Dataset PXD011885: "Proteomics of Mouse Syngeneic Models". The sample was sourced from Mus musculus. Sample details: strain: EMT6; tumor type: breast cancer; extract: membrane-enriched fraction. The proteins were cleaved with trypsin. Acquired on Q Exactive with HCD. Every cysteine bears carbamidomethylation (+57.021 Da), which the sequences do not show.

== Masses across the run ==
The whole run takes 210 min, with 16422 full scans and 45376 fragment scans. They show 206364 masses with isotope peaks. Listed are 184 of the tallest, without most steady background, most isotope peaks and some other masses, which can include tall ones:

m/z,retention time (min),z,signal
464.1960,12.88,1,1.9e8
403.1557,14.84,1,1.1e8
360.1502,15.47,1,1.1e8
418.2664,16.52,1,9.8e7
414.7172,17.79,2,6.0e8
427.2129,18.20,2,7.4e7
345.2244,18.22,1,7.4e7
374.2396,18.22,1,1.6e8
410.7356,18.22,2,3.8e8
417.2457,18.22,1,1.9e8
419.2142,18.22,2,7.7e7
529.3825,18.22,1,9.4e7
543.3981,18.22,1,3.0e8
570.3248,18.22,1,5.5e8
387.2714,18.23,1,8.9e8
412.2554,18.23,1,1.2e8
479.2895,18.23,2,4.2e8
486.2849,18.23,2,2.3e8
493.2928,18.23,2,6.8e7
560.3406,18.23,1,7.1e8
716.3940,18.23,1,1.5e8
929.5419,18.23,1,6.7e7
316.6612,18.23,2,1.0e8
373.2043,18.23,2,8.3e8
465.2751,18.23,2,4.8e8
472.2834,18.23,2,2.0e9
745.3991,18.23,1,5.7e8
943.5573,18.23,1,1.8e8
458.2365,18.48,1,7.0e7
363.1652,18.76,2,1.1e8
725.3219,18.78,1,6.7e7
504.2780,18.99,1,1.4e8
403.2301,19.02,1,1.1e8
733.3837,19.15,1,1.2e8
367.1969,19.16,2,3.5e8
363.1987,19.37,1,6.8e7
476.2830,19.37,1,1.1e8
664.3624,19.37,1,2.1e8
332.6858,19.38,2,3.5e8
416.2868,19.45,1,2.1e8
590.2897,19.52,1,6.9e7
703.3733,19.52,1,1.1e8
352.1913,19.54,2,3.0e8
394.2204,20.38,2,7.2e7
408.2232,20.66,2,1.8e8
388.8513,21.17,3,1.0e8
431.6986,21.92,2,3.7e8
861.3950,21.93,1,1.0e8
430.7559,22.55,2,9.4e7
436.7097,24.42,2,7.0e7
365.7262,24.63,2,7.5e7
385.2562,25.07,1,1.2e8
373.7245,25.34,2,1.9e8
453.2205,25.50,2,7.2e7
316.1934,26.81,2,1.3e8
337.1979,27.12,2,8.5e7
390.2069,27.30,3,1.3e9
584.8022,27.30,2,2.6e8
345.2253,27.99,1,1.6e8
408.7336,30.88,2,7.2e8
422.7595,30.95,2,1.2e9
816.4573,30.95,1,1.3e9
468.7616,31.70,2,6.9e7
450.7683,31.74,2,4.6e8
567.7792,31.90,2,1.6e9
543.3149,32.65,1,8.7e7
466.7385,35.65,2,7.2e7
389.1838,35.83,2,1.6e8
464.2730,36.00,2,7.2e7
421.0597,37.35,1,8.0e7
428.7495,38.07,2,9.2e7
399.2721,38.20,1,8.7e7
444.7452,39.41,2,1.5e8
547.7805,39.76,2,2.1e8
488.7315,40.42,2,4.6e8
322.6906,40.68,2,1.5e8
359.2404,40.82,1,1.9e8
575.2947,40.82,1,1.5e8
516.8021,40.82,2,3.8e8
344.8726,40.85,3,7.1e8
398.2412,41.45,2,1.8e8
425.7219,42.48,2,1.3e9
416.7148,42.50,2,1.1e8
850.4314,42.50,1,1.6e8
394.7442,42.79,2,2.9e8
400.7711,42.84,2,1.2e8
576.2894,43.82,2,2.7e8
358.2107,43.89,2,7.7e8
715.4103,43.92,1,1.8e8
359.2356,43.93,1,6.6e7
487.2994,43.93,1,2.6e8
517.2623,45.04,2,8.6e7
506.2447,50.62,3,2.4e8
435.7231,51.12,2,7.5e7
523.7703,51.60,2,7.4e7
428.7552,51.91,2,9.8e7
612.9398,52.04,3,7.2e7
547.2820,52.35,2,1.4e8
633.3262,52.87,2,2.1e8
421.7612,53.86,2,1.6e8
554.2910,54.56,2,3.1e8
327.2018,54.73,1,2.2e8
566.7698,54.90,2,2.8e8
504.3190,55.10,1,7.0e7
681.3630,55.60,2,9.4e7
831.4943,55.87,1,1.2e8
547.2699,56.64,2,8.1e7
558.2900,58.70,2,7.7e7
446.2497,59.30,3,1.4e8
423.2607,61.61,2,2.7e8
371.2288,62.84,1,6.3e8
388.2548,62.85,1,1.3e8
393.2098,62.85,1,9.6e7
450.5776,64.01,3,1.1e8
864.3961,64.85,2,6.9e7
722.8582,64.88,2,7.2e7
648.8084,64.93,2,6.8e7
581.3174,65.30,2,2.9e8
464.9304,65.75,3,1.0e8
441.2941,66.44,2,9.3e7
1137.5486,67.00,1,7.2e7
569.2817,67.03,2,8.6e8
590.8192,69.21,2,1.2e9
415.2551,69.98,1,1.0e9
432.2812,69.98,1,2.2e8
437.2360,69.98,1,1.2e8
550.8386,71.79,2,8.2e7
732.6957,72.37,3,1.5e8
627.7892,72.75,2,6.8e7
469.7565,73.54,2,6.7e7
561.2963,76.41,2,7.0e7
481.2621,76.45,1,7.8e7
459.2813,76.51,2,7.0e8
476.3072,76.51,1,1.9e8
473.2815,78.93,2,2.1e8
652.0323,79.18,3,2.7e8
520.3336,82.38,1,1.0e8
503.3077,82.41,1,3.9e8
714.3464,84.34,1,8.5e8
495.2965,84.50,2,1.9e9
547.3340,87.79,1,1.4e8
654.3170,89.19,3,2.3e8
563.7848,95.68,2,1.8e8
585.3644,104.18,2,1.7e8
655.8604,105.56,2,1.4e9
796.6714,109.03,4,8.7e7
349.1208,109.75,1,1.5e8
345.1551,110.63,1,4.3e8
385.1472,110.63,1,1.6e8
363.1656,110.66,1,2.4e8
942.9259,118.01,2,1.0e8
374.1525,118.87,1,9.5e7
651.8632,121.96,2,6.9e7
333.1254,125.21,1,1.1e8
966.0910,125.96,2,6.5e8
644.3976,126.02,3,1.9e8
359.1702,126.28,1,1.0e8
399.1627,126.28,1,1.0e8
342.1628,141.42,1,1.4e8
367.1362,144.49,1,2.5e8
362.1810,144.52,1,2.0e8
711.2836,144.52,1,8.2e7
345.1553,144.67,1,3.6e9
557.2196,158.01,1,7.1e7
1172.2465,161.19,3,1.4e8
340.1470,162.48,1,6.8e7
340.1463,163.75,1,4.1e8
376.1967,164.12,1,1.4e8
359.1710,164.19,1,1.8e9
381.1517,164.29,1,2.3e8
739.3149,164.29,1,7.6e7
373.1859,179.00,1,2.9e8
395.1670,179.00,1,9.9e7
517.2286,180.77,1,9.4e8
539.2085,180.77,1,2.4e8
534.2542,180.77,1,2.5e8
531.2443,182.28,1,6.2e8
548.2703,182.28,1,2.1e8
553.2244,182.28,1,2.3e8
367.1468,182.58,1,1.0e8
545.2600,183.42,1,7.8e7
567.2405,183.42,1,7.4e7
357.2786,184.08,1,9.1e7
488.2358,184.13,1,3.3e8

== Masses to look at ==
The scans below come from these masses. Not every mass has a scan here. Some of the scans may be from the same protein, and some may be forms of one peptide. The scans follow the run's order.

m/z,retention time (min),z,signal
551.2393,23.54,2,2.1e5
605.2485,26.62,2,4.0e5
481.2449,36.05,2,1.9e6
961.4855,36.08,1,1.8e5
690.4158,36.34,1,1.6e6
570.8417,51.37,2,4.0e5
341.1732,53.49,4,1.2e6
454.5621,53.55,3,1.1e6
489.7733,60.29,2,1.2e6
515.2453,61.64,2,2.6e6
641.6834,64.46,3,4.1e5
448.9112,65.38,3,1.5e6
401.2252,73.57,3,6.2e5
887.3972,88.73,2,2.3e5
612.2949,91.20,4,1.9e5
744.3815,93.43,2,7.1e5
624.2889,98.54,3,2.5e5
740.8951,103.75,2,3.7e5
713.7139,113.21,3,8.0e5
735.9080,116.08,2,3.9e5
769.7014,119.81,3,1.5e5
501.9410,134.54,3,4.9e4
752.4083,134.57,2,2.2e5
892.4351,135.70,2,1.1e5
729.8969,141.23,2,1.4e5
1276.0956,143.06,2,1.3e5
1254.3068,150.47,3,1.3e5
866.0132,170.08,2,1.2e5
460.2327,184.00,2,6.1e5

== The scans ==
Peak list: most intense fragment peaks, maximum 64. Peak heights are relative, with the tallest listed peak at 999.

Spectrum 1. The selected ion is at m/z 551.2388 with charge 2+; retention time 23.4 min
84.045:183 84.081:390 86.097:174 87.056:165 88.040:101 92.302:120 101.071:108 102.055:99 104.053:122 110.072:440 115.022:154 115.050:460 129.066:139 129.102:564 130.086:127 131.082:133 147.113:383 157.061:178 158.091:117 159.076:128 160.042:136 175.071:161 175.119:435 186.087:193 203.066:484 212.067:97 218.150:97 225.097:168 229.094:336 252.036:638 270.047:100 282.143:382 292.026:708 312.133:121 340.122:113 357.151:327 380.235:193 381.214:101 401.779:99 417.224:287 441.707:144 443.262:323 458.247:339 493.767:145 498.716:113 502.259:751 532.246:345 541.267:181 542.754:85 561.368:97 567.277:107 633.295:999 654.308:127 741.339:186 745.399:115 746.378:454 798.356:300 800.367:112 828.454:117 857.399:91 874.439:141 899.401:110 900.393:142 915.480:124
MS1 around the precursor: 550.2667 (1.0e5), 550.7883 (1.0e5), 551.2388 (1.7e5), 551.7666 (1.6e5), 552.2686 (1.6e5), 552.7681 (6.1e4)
Candidates, best first:
#1 SDTGSSGEAYK: fairly confident
Matched peaks:
84.045: immonium E-18
84.081: immonium K-17
88.040: immonium D
102.055: immonium E
129.102: y1-18
130.086: y1-17
147.113: y1
175.071: a2
203.066: b2
381.214: y3
498.716: y10-18^2
567.277: y5
654.308: y6
741.339: y7
798.356: y8
899.401: y9

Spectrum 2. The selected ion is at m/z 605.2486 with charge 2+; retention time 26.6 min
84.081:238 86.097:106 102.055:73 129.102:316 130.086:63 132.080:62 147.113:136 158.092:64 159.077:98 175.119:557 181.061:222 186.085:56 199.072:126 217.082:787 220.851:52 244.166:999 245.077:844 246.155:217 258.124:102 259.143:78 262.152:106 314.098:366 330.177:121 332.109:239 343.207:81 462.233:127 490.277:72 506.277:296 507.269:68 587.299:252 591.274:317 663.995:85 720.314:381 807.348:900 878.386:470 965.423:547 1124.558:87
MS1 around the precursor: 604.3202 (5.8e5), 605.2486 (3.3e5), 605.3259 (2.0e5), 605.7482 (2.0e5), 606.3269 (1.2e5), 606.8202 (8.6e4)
Candidates, best first:
#1 DESASEESEAR: confident
Matched peaks:
102.055: immonium E
158.092: y1-17
159.077: int. SA
175.119: y1
217.082: a2
245.077: b2
246.155: y2
314.098: b3-18
332.109: b3
462.233: y4
591.274: y5
720.314: y6
807.348: y7
878.386: y8
965.423: y9

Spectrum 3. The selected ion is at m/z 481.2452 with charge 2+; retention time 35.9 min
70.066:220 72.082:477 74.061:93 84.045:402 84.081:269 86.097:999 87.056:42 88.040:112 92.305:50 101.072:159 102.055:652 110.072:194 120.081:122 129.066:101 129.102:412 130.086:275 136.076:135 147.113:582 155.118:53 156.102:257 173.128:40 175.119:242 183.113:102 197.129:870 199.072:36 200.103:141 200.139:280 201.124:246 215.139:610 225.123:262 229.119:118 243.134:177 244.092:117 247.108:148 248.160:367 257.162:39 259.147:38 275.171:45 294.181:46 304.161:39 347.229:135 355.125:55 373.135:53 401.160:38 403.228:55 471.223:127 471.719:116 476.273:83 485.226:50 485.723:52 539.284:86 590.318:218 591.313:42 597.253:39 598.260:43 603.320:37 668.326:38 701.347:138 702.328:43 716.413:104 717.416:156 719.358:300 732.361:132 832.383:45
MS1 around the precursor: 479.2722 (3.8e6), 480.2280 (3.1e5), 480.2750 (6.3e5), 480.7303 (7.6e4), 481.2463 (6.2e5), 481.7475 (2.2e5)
Candidates, best first:
#1 ELENEVTK: confident
Matched peaks:
72.082: immonium V
74.061: immonium T
84.045: immonium E-18
84.081: immonium K-17
86.097: immonium L/I
87.056: immonium N
102.055: a1
129.102: y1-18
130.086: y1-17
147.113: y1
173.128: int. VT-28
183.113: int. VT-18
201.124: int. VT
215.139: a2
225.123: b2-18
229.119: int. EV
243.134: b2
244.092: int. EN
248.160: y2
347.229: y3
355.125: int. ENE-18
373.135: int. ENE
476.273: y4
590.318: y5
597.253: b5-18
701.347: y6-18
702.328: y6-17
719.358: y6

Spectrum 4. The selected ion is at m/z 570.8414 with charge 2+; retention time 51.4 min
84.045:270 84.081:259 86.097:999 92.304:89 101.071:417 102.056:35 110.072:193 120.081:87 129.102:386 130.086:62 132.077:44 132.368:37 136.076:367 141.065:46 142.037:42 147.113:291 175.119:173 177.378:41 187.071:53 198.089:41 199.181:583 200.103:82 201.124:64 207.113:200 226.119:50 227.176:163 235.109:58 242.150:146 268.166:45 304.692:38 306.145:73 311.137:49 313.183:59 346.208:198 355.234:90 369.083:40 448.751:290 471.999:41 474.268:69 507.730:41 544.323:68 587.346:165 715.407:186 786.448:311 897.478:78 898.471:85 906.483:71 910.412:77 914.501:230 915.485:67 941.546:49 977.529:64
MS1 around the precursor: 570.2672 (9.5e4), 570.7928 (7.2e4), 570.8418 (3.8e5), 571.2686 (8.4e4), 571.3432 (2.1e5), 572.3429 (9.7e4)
Candidates, best first:
#1 LLQAQLQAQK: confident
Matched peaks:
84.045: immonium Q-17
84.081: immonium K-17
86.097: immonium L/I
101.071: immonium Q
129.102: y1-18
130.086: y1-17
147.113: y1
199.181: a2
200.103: int. QA
227.176: b2
242.150: int. LQ
346.208: y3
355.234: b3
474.268: y4
587.346: y5
715.407: y6
786.448: y7
897.478: y8-17
914.501: y8

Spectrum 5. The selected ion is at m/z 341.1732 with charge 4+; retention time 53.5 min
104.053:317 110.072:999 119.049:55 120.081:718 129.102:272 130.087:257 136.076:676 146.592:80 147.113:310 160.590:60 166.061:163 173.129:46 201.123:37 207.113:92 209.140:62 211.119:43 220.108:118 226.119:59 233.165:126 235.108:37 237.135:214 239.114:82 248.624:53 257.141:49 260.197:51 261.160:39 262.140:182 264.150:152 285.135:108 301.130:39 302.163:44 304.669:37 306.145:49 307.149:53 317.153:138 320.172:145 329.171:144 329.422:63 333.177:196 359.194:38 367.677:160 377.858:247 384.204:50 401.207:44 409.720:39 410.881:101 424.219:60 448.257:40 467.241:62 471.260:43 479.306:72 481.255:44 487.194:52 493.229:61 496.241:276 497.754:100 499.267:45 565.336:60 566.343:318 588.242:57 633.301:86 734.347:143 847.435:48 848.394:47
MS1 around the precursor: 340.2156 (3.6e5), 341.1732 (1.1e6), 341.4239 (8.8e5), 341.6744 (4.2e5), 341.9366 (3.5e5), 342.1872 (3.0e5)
Candidates, best first:
#1 MVHFLTHYADK: confident
Matched peaks:
104.053: immonium M
110.072: immonium H
120.081: immonium F
129.102: y1-18
130.087: y1-17
136.076: immonium Y
147.113: y1
207.113: int. YA-28
209.140: int. VH-28
211.119: int. TH-28
233.165: int. FL-28
235.108: int. YA
237.135: int. VH
239.114: int. TH
248.624: y4^2
257.141: int. HF-28
261.160: int. FL
262.140: y2
285.135: int. HF
301.130: int. HY
317.153: y5^2
333.177: y3
367.677: y6^2
377.858: y9^3
384.204: int. VHF
410.881: y10^3
424.219: y7^2
487.194: int. HYAD
496.241: y4
497.754: y8^2
499.267: int. HFLT
633.301: y5
734.347: y6
847.435: y7

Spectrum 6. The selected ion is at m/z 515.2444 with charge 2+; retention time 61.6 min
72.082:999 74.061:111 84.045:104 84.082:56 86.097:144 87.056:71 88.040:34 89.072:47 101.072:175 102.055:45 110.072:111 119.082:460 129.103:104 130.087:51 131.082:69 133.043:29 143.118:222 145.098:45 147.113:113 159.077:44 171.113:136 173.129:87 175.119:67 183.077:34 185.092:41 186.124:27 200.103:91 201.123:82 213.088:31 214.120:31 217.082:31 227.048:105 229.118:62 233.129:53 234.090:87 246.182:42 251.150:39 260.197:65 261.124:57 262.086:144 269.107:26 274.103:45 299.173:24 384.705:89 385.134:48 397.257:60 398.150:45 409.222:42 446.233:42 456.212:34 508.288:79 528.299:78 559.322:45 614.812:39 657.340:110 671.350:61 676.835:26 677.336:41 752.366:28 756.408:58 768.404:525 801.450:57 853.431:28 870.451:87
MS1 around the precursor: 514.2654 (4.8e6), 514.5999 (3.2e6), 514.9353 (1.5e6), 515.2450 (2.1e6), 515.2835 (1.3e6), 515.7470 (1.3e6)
Candidates, best first:
#1 TCPYVSFR: confident
Matched peaks:
72.082: immonium V
74.061: a1
133.043: immonium C(cam)
175.119: y1
234.090: a2
262.086: b2
384.705: y6^2
409.222: y3
456.212: y7-17^2
508.288: y4
671.350: y5
768.404: y6

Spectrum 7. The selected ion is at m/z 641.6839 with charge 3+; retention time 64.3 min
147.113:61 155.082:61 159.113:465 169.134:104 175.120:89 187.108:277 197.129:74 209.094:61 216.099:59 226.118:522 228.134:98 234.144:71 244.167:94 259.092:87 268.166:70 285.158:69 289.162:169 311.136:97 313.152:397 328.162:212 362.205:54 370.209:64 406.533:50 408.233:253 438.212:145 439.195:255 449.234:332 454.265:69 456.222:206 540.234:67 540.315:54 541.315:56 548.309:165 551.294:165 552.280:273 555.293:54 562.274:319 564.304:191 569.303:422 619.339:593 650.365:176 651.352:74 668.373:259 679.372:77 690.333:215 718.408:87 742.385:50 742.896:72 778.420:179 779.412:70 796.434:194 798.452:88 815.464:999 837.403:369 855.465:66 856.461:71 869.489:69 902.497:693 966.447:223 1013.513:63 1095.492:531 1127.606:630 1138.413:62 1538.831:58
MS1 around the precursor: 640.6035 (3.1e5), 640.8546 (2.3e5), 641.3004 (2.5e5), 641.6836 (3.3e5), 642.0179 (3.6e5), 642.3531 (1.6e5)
Candidates, best first:
#1 QAQQIVQPQSPVAVSQSK: confident
Matched peaks:
147.113: y1
159.113: int. VS-28
169.134: int. PV-28
187.108: int. VS
197.129: int. PV
216.099: int. QS
226.118: int. QP
228.134: int. VQ
234.144: y2
268.166: int. PVA
311.136: b3-17
313.152: int. PQS
328.162: b3
362.205: y3
370.209: int. QQI
408.233: y8^2
438.212: b4-18
439.195: b4-17
449.234: y4
454.265: int. PVAVS
456.222: b4
548.309: y5
551.294: b5-18
552.280: b5-17
555.293: y11-18^2
564.304: y11^2
569.303: b5
619.339: y6
650.365: b6-18
651.352: b6-17
668.373: b6
718.408: y7
778.420: b7-18
779.412: b7-17
796.434: b7
798.452: y15^2
815.464: y8
902.497: y9
1013.513: y10-17
1127.606: y11

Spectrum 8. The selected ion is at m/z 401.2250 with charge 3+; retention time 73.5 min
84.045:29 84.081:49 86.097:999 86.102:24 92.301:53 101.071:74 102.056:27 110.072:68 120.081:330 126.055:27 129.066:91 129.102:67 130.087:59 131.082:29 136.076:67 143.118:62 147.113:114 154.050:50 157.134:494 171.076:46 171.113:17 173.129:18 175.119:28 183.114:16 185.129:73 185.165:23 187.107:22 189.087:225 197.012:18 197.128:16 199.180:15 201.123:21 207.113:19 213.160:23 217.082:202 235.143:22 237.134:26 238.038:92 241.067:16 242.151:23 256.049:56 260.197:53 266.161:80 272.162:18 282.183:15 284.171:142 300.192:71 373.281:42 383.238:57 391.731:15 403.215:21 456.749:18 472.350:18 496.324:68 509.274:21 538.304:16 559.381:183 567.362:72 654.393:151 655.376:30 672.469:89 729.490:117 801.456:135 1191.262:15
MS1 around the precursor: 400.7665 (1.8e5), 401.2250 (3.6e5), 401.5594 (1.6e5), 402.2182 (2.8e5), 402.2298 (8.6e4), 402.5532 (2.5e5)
Candidates, best first:
#1 ALSEFSALVHK: confident
Matched peaks:
84.045: immonium E-18
84.081: immonium K-17
86.097: immonium L/I
102.056: immonium E
110.072: immonium H
120.081: immonium F
129.102: y1-18
130.087: y1-17
147.113: y1
157.134: a2
173.129: int. LS-28
183.114: int. LS-18
185.129: b2
185.165: int. LV-28
189.087: int. SE-28
201.123: int. LS
213.160: int. LV
217.082: int. SE
237.134: int. VH
266.161: y2-18
272.162: b3
284.171: y2
383.238: y3
456.749: y8-18^2
496.324: y4
509.274: y9^2
567.362: y5
654.393: y6
801.456: y7

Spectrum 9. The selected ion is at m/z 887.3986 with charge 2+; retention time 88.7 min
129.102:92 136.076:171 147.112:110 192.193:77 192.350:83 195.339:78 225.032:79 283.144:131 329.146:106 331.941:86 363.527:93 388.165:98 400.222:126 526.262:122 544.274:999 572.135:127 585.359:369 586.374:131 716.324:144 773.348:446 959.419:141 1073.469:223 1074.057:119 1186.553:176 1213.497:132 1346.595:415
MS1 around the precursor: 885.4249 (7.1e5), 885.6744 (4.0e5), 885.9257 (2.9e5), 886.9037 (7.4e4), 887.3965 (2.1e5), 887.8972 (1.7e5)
Candidates, best first:
#1 GVDGVCLNWGGDPQDGK: confident
Matched peaks:
129.102: a2
147.112: y1
329.146: b4
388.165: int. CLN
526.262: y5-18
544.274: y5
716.324: y7
773.348: y8
959.419: y9
1073.469: y10
1186.553: y11
1213.497: b12-17
1346.595: y12

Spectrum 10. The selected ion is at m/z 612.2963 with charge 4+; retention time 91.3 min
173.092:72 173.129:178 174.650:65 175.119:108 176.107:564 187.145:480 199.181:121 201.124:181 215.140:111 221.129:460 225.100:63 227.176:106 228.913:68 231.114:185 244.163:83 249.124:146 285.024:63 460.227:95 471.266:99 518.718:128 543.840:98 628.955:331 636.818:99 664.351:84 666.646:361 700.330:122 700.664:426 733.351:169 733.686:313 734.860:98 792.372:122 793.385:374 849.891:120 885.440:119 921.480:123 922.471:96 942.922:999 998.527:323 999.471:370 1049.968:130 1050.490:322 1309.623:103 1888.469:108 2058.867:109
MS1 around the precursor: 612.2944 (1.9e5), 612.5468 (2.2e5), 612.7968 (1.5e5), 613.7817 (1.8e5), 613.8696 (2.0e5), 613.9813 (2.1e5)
Candidates, best first:
#1 FTVTIGEDDREFDKENEVFR: confident
Matched peaks:
173.129: int. TV-28
175.119: y1
187.145: int. TI-28
201.124: int. TV
215.140: int. TI
221.129: a2
231.114: b2-18
249.124: b2
628.955: y15^3
666.646: y16^3
700.330: y17^3
733.351: y18^3
733.686: y18^3 iso1
734.860: y11^2
792.372: y12^2
793.385: y6
849.891: y13^2
921.480: y7
942.922: y15^2
999.471: y16^2

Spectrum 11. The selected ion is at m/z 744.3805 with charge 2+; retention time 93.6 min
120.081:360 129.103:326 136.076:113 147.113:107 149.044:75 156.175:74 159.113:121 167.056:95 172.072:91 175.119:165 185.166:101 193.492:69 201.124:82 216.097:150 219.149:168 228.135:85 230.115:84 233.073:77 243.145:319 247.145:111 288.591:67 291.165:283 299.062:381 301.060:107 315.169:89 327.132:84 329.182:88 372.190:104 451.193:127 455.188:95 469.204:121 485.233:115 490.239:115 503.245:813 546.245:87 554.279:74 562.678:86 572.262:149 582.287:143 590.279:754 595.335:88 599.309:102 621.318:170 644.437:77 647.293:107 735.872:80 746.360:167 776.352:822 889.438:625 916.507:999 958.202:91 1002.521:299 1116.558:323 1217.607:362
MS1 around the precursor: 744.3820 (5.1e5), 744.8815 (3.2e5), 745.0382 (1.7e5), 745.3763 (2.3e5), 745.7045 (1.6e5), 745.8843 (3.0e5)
Candidates, best first:
#1 GGGVTNLLWSPDGSK: confident
Matched peaks:
129.103: y1-18
147.113: y1
172.072: b3
201.124: int. VT
216.097: int. TN
228.135: int. NL
291.165: y3
329.182: int. TNL
372.190: b5
469.204: b6-17
485.233: y5-18
503.245: y5
572.262: y6-18
582.287: b7-17
590.279: y6
599.309: b7
735.872: parent-17^2
776.352: y7
889.438: y8
1002.521: y9
1116.558: y10
1217.607: y11

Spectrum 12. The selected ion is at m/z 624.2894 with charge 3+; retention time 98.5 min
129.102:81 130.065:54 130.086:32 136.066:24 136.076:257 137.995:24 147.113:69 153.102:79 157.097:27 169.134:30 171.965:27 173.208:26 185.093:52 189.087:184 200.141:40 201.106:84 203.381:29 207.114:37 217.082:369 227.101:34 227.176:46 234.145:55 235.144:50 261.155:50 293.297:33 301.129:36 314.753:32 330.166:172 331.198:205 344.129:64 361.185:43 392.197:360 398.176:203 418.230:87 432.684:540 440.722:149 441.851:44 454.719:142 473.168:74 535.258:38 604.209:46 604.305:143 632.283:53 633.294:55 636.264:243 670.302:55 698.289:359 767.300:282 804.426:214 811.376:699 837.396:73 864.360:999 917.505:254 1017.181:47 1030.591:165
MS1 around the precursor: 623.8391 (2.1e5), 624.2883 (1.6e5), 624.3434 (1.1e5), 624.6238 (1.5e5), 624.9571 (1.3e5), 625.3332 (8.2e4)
Candidates, best first:
#1 SFYHYLPVPMDEMGGK: confident
Matched peaks:
129.102: y1-18
130.086: y1-17
136.076: immonium Y
147.113: y1
207.114: a2
261.155: y3
301.129: int. YH
344.129: int. PMD
392.197: y4
398.176: b3
432.684: y8^2
454.719: b7^2
473.168: int. PMDE
604.209: int. PMDEM
636.264: y6
670.302: a5
698.289: b5
767.300: y7
811.376: b6
864.360: y8

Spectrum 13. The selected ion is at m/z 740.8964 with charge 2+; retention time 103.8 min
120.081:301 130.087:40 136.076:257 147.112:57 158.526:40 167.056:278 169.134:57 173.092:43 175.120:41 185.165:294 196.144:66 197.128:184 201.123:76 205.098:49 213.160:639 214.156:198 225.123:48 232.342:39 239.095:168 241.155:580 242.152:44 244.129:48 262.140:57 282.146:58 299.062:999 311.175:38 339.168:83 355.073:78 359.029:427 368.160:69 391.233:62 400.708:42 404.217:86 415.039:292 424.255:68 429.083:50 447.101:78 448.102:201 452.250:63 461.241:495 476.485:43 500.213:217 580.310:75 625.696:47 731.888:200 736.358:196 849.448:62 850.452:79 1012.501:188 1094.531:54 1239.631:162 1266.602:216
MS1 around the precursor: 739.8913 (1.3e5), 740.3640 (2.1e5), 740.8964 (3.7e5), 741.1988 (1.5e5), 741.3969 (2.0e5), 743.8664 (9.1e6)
Candidates, best first:
#1 QLGGLYINFNVDK: confident
Matched peaks:
120.081: immonium F
130.087: y1-17
136.076: immonium Y
147.112: y1
214.156: a2
225.123: b2-17
242.152: b2
244.129: y2-18
262.140: y2
282.146: b3-17
339.168: b4-17
452.250: b5-17
731.888: parent-18^2
736.358: y6
849.448: y7
1012.501: y8
1239.631: y11

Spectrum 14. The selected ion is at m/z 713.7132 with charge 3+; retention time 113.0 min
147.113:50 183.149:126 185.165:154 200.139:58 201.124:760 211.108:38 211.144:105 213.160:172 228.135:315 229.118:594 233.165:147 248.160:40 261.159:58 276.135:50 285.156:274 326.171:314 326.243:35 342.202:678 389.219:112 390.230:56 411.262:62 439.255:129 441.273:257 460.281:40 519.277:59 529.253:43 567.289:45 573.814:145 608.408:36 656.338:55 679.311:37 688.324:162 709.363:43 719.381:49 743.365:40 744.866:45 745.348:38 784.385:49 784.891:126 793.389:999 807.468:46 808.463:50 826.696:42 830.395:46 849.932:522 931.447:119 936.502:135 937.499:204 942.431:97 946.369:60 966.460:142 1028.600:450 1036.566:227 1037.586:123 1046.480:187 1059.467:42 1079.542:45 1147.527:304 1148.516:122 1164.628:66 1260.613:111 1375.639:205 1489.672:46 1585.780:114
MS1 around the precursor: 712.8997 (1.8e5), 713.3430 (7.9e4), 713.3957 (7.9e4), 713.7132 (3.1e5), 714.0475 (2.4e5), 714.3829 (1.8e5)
Candidates, best first:
#1 DILVLPLDLTDTSSHEAATK: confident
Matched peaks:
147.113: y1
183.149: int. LP-28
185.165: int. LV-28
201.124: a2
211.108: b2-18
211.144: int. LP
213.160: int. LV
229.118: b2
248.160: y2
326.171: int. PLD
326.243: int. ILV
342.202: b3
390.230: y4
439.255: int. LPLD
441.273: b4
519.277: y5
656.338: y6
679.311: y13-18^2
688.324: y13^2
743.365: y7
744.866: y14^2
784.385: y15-18^2
793.389: y15^2
830.395: y8
849.932: y16^2
931.447: y9
1046.480: y10
1147.527: y11
1260.613: y12
1375.639: y13
1585.780: y15

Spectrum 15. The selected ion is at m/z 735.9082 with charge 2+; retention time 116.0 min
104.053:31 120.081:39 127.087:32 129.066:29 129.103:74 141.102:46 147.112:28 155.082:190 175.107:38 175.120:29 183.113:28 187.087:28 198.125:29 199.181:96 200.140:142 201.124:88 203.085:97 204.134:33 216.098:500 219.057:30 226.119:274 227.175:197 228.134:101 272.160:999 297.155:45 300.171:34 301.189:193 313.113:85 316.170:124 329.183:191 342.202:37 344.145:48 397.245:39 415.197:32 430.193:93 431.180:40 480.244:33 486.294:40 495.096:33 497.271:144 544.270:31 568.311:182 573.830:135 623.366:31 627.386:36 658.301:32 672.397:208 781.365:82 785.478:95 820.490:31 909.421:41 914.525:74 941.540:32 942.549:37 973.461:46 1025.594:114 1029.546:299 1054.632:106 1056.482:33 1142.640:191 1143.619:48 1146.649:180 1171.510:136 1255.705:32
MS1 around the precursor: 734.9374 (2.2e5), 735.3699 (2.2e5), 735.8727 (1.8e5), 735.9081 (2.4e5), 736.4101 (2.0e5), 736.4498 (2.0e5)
Candidates, best first:
#1 TNLLDELPESVLK: confident
Matched peaks:
129.103: y1-18
147.112: y1
216.098: b2
301.189: a3
329.183: b3
342.202: int. LLD
672.397: y6
785.478: y7
914.525: y8
1029.546: y9
1142.640: y10
1255.705: y11
Probably co-isolated: NLSDIDLMAPQPGV, charge 2, m/z 735.37; its peaks: y2 175.107, b2 228.134, y3 272.160, b4 430.193, y5 497.271, y6 568.311, b6 658.301, b9 973.461

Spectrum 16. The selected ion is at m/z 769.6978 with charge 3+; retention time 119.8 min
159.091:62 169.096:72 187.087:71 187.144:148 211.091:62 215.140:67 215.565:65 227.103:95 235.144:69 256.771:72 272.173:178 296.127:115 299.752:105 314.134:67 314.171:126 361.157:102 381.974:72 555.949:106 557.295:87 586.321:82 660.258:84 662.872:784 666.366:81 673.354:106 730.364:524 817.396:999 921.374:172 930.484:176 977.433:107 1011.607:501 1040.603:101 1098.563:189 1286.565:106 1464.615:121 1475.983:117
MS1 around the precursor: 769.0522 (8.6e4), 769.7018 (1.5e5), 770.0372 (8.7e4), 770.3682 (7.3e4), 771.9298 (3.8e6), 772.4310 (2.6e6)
Candidates, best first:
#1 EGDTQFWLSSGPALSGSWQPR isolated at M+1: fairly confident
Matched peaks:
159.091: immonium W
169.096: int. PA
272.173: y2
586.321: y4
660.258: b6-18
673.354: y5
730.364: y6
817.396: y7
930.484: y8
977.433: b8
1098.563: y10

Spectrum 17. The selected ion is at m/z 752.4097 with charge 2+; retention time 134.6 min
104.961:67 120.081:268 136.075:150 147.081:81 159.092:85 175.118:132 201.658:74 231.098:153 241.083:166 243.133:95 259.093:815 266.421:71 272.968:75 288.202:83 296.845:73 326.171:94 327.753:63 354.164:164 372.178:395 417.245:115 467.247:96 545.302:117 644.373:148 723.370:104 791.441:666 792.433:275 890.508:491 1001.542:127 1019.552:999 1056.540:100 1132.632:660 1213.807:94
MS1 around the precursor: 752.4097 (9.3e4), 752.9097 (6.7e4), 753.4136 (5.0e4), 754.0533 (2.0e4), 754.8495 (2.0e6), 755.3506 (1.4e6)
Candidates, best first:
#1 EEIIEVFVQELR: confident
Matched peaks:
120.081: immonium F
175.118: y1
231.098: a2
241.083: b2-18
243.133: int. EI
259.093: b2
288.202: y2
354.164: b3-18
372.178: b3
417.245: y3
467.247: b4-18
545.302: y4
644.373: y5
791.441: y6
890.508: y7
1001.542: y8-18
1019.552: y8
1132.632: y9

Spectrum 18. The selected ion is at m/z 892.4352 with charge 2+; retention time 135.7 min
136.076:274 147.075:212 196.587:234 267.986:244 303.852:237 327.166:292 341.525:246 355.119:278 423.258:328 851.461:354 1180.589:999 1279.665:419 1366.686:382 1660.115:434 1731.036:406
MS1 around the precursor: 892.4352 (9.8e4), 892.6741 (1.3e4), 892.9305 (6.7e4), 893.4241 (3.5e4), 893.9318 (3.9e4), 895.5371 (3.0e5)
Candidates, best first:
#1 SAMQSVVDDWIELYK: fairly confident
Matched peaks:
136.076: immonium Y
423.258: y3
851.461: y6
1180.589: y9
1279.665: y10
1366.686: y11

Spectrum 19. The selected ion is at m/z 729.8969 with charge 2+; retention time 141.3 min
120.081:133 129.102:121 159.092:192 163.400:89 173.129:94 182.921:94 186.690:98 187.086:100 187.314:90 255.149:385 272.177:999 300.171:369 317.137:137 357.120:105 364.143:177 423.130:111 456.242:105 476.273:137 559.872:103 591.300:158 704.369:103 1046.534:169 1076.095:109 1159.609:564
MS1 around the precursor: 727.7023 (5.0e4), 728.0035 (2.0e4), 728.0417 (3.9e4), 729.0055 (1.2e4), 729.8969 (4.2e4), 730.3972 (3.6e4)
Candidates, best first:
#1 WIIDNIIDSIEK: fairly confident
Matched peaks:
129.102: y1-18
159.092: immonium W
272.177: a2
300.171: b2
456.242: int. IIDN
476.273: y4
591.300: y5
704.369: y6
1046.534: y9
1159.609: y10

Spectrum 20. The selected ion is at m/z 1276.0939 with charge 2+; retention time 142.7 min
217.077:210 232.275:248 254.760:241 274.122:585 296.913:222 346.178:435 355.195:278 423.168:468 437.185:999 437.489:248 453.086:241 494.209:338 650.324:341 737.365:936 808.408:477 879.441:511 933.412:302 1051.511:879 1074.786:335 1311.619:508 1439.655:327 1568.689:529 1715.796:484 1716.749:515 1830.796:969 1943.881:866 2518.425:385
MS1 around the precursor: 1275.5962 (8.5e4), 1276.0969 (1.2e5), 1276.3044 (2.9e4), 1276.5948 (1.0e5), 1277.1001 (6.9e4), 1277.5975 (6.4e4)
Candidates, best first:
#1 LCYVALDFEQEMATAASSSSLEK isolated at M+1: fairly confident
Matched peaks:
274.122: b2
423.168: int. CYV
437.185: b3
650.324: y6
737.365: y7
808.408: y8
879.441: y9
1051.511: y11
1311.619: y13
1439.655: y14
1568.689: y15
1715.796: y16
1830.796: y17
1943.881: y18

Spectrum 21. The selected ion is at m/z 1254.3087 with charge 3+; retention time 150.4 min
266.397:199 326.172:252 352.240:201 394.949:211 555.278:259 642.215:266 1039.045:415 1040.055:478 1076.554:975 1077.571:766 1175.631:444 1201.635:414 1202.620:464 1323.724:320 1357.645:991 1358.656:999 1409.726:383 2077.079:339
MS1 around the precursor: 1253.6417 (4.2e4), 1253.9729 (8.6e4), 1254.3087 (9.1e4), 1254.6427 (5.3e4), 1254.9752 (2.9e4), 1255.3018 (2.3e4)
Candidates, best first:
#1 DDKESAPISDTVVPEVPQLTDLSFVDITDSSIGLR isolated at M+2: tentative
Matched peaks:
326.172: int. VPE
555.278: int. PQLTD
1039.045: y19^2
1076.554: y10
1175.631: y11
1201.635: y22^2
1357.645: b13
1358.656: b13 iso1
1409.726: y13
2077.079: y19

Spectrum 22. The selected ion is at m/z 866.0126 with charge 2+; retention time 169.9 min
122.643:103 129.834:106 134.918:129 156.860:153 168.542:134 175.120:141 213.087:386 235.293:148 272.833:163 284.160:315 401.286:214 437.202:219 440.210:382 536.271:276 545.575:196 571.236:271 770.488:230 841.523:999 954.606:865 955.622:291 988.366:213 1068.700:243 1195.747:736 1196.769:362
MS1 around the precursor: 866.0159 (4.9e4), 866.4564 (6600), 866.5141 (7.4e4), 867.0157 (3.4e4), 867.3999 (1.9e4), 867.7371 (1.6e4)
Candidates, best first:
#1 [Gln->pyro-Glu]-QLPDVQLLAQQLLLR: confident
Matched peaks:
175.120: y1
213.087: int. PD
401.286: y3
437.202: b4
440.210: int. PDVQ
536.271: b5
770.488: y6
841.523: y7
954.606: y8
1195.747: y10

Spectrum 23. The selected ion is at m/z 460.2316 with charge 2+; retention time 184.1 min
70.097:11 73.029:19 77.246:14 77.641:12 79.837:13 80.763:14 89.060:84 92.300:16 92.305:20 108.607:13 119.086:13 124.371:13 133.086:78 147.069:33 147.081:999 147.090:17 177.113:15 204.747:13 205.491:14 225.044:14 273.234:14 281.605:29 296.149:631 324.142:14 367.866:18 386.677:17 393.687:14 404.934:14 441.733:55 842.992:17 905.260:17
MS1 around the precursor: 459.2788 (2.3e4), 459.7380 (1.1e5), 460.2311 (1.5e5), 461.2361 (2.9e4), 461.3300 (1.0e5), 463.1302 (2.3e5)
Candidates, best first: no peptide assigned

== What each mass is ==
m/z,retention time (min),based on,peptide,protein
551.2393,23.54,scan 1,SDTGSSGEAYK,Parl
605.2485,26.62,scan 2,DESASEESEAR,Vasp
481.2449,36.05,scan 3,ELENEVTK,Bst2
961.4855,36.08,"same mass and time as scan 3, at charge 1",ELENEVTK,Bst2
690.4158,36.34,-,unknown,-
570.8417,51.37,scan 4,LLQAQLQAQK,Pbxip1
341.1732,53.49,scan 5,MVHFLTHYADK,Ccdc47
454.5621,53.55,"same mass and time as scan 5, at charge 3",MVHFLTHYADK,Ccdc47
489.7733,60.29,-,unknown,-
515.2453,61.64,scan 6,TCPYVSFR,Ptgs1
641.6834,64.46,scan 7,QAQQIVQPQSPVAVSQSK,Fn1
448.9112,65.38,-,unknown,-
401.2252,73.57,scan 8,ALSEFSALVHK,Cd109
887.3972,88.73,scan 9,GVDGVCLNWGGDPQDGK,Pbxip1
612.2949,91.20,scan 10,FTVTIGEDDREFDKENEVFR,Zc3h18
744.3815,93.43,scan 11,GGGVTNLLWSPDGSK,Aaas
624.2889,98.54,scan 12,SFYHYLPVPMDEMGGK,Bst2
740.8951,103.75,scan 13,QLGGLYINFNVDK,Dnttip2
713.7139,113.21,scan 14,DILVLPLDLTDTSSHEAATK,Dhrs7
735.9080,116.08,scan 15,TNLLDELPESVLK,Vrk2
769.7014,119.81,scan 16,EGDTQFWLSSGPALSGSWQPR isolated at M+1,Cd109
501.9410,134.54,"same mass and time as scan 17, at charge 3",EEIIEVFVQELR,Vasp
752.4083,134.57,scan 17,EEIIEVFVQELR,Vasp
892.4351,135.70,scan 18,SAMQSVVDDWIELYK,Stag1
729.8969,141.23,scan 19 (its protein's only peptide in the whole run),WIIDNIIDSIEK,Tlr2 (rests on one peptide)
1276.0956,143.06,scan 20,LCYVALDFEQEMATAASSSSLEK isolated at M+1,Actg1 (or a close relative)
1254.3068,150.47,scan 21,DDKESAPISDTVVPEVPQLTDLSFVDITDSSIGLR isolated at M+2 (uncertain),"Fn1, if the peptide is right"
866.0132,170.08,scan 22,[Gln->pyro-Glu]-QLPDVQLLAQQLLLR,Ptgs1
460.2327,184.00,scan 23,unknown,-

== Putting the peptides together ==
- Scans 2 and 17: 2 peptides of Vasodilator-stimulated phosphoprotein (Vasp, P70460). These scans cover residues 283-293 and 359-370 of its 375 residues.
- Scans 3 and 12: 2 peptides of Bone marrow stromal antigen 2 (Bst2, Q8R2Q8). These scans cover residues 4-19 and 123-130 of its 172 residues.
- Scans 4 and 9: 2 peptides of Pre-B-cell leukemia transcription factor-interacting protein 1 (Pbxip1, Q3TVI8). These scans cover residues 284-293 and 348-364 of its 727 residues.
- Scans 6 and 22: 2 peptides of Prostaglandin G/H synthase 1 (Ptgs1, P22437). These scans cover residues 172-186 and 576-583 of its 602 residues.
- Scans 8 and 16: 2 peptides of CD109 antigen (Cd109, Q8R422). These scans cover residues 1120-1140 and 1191-1201 of its 1442 residues.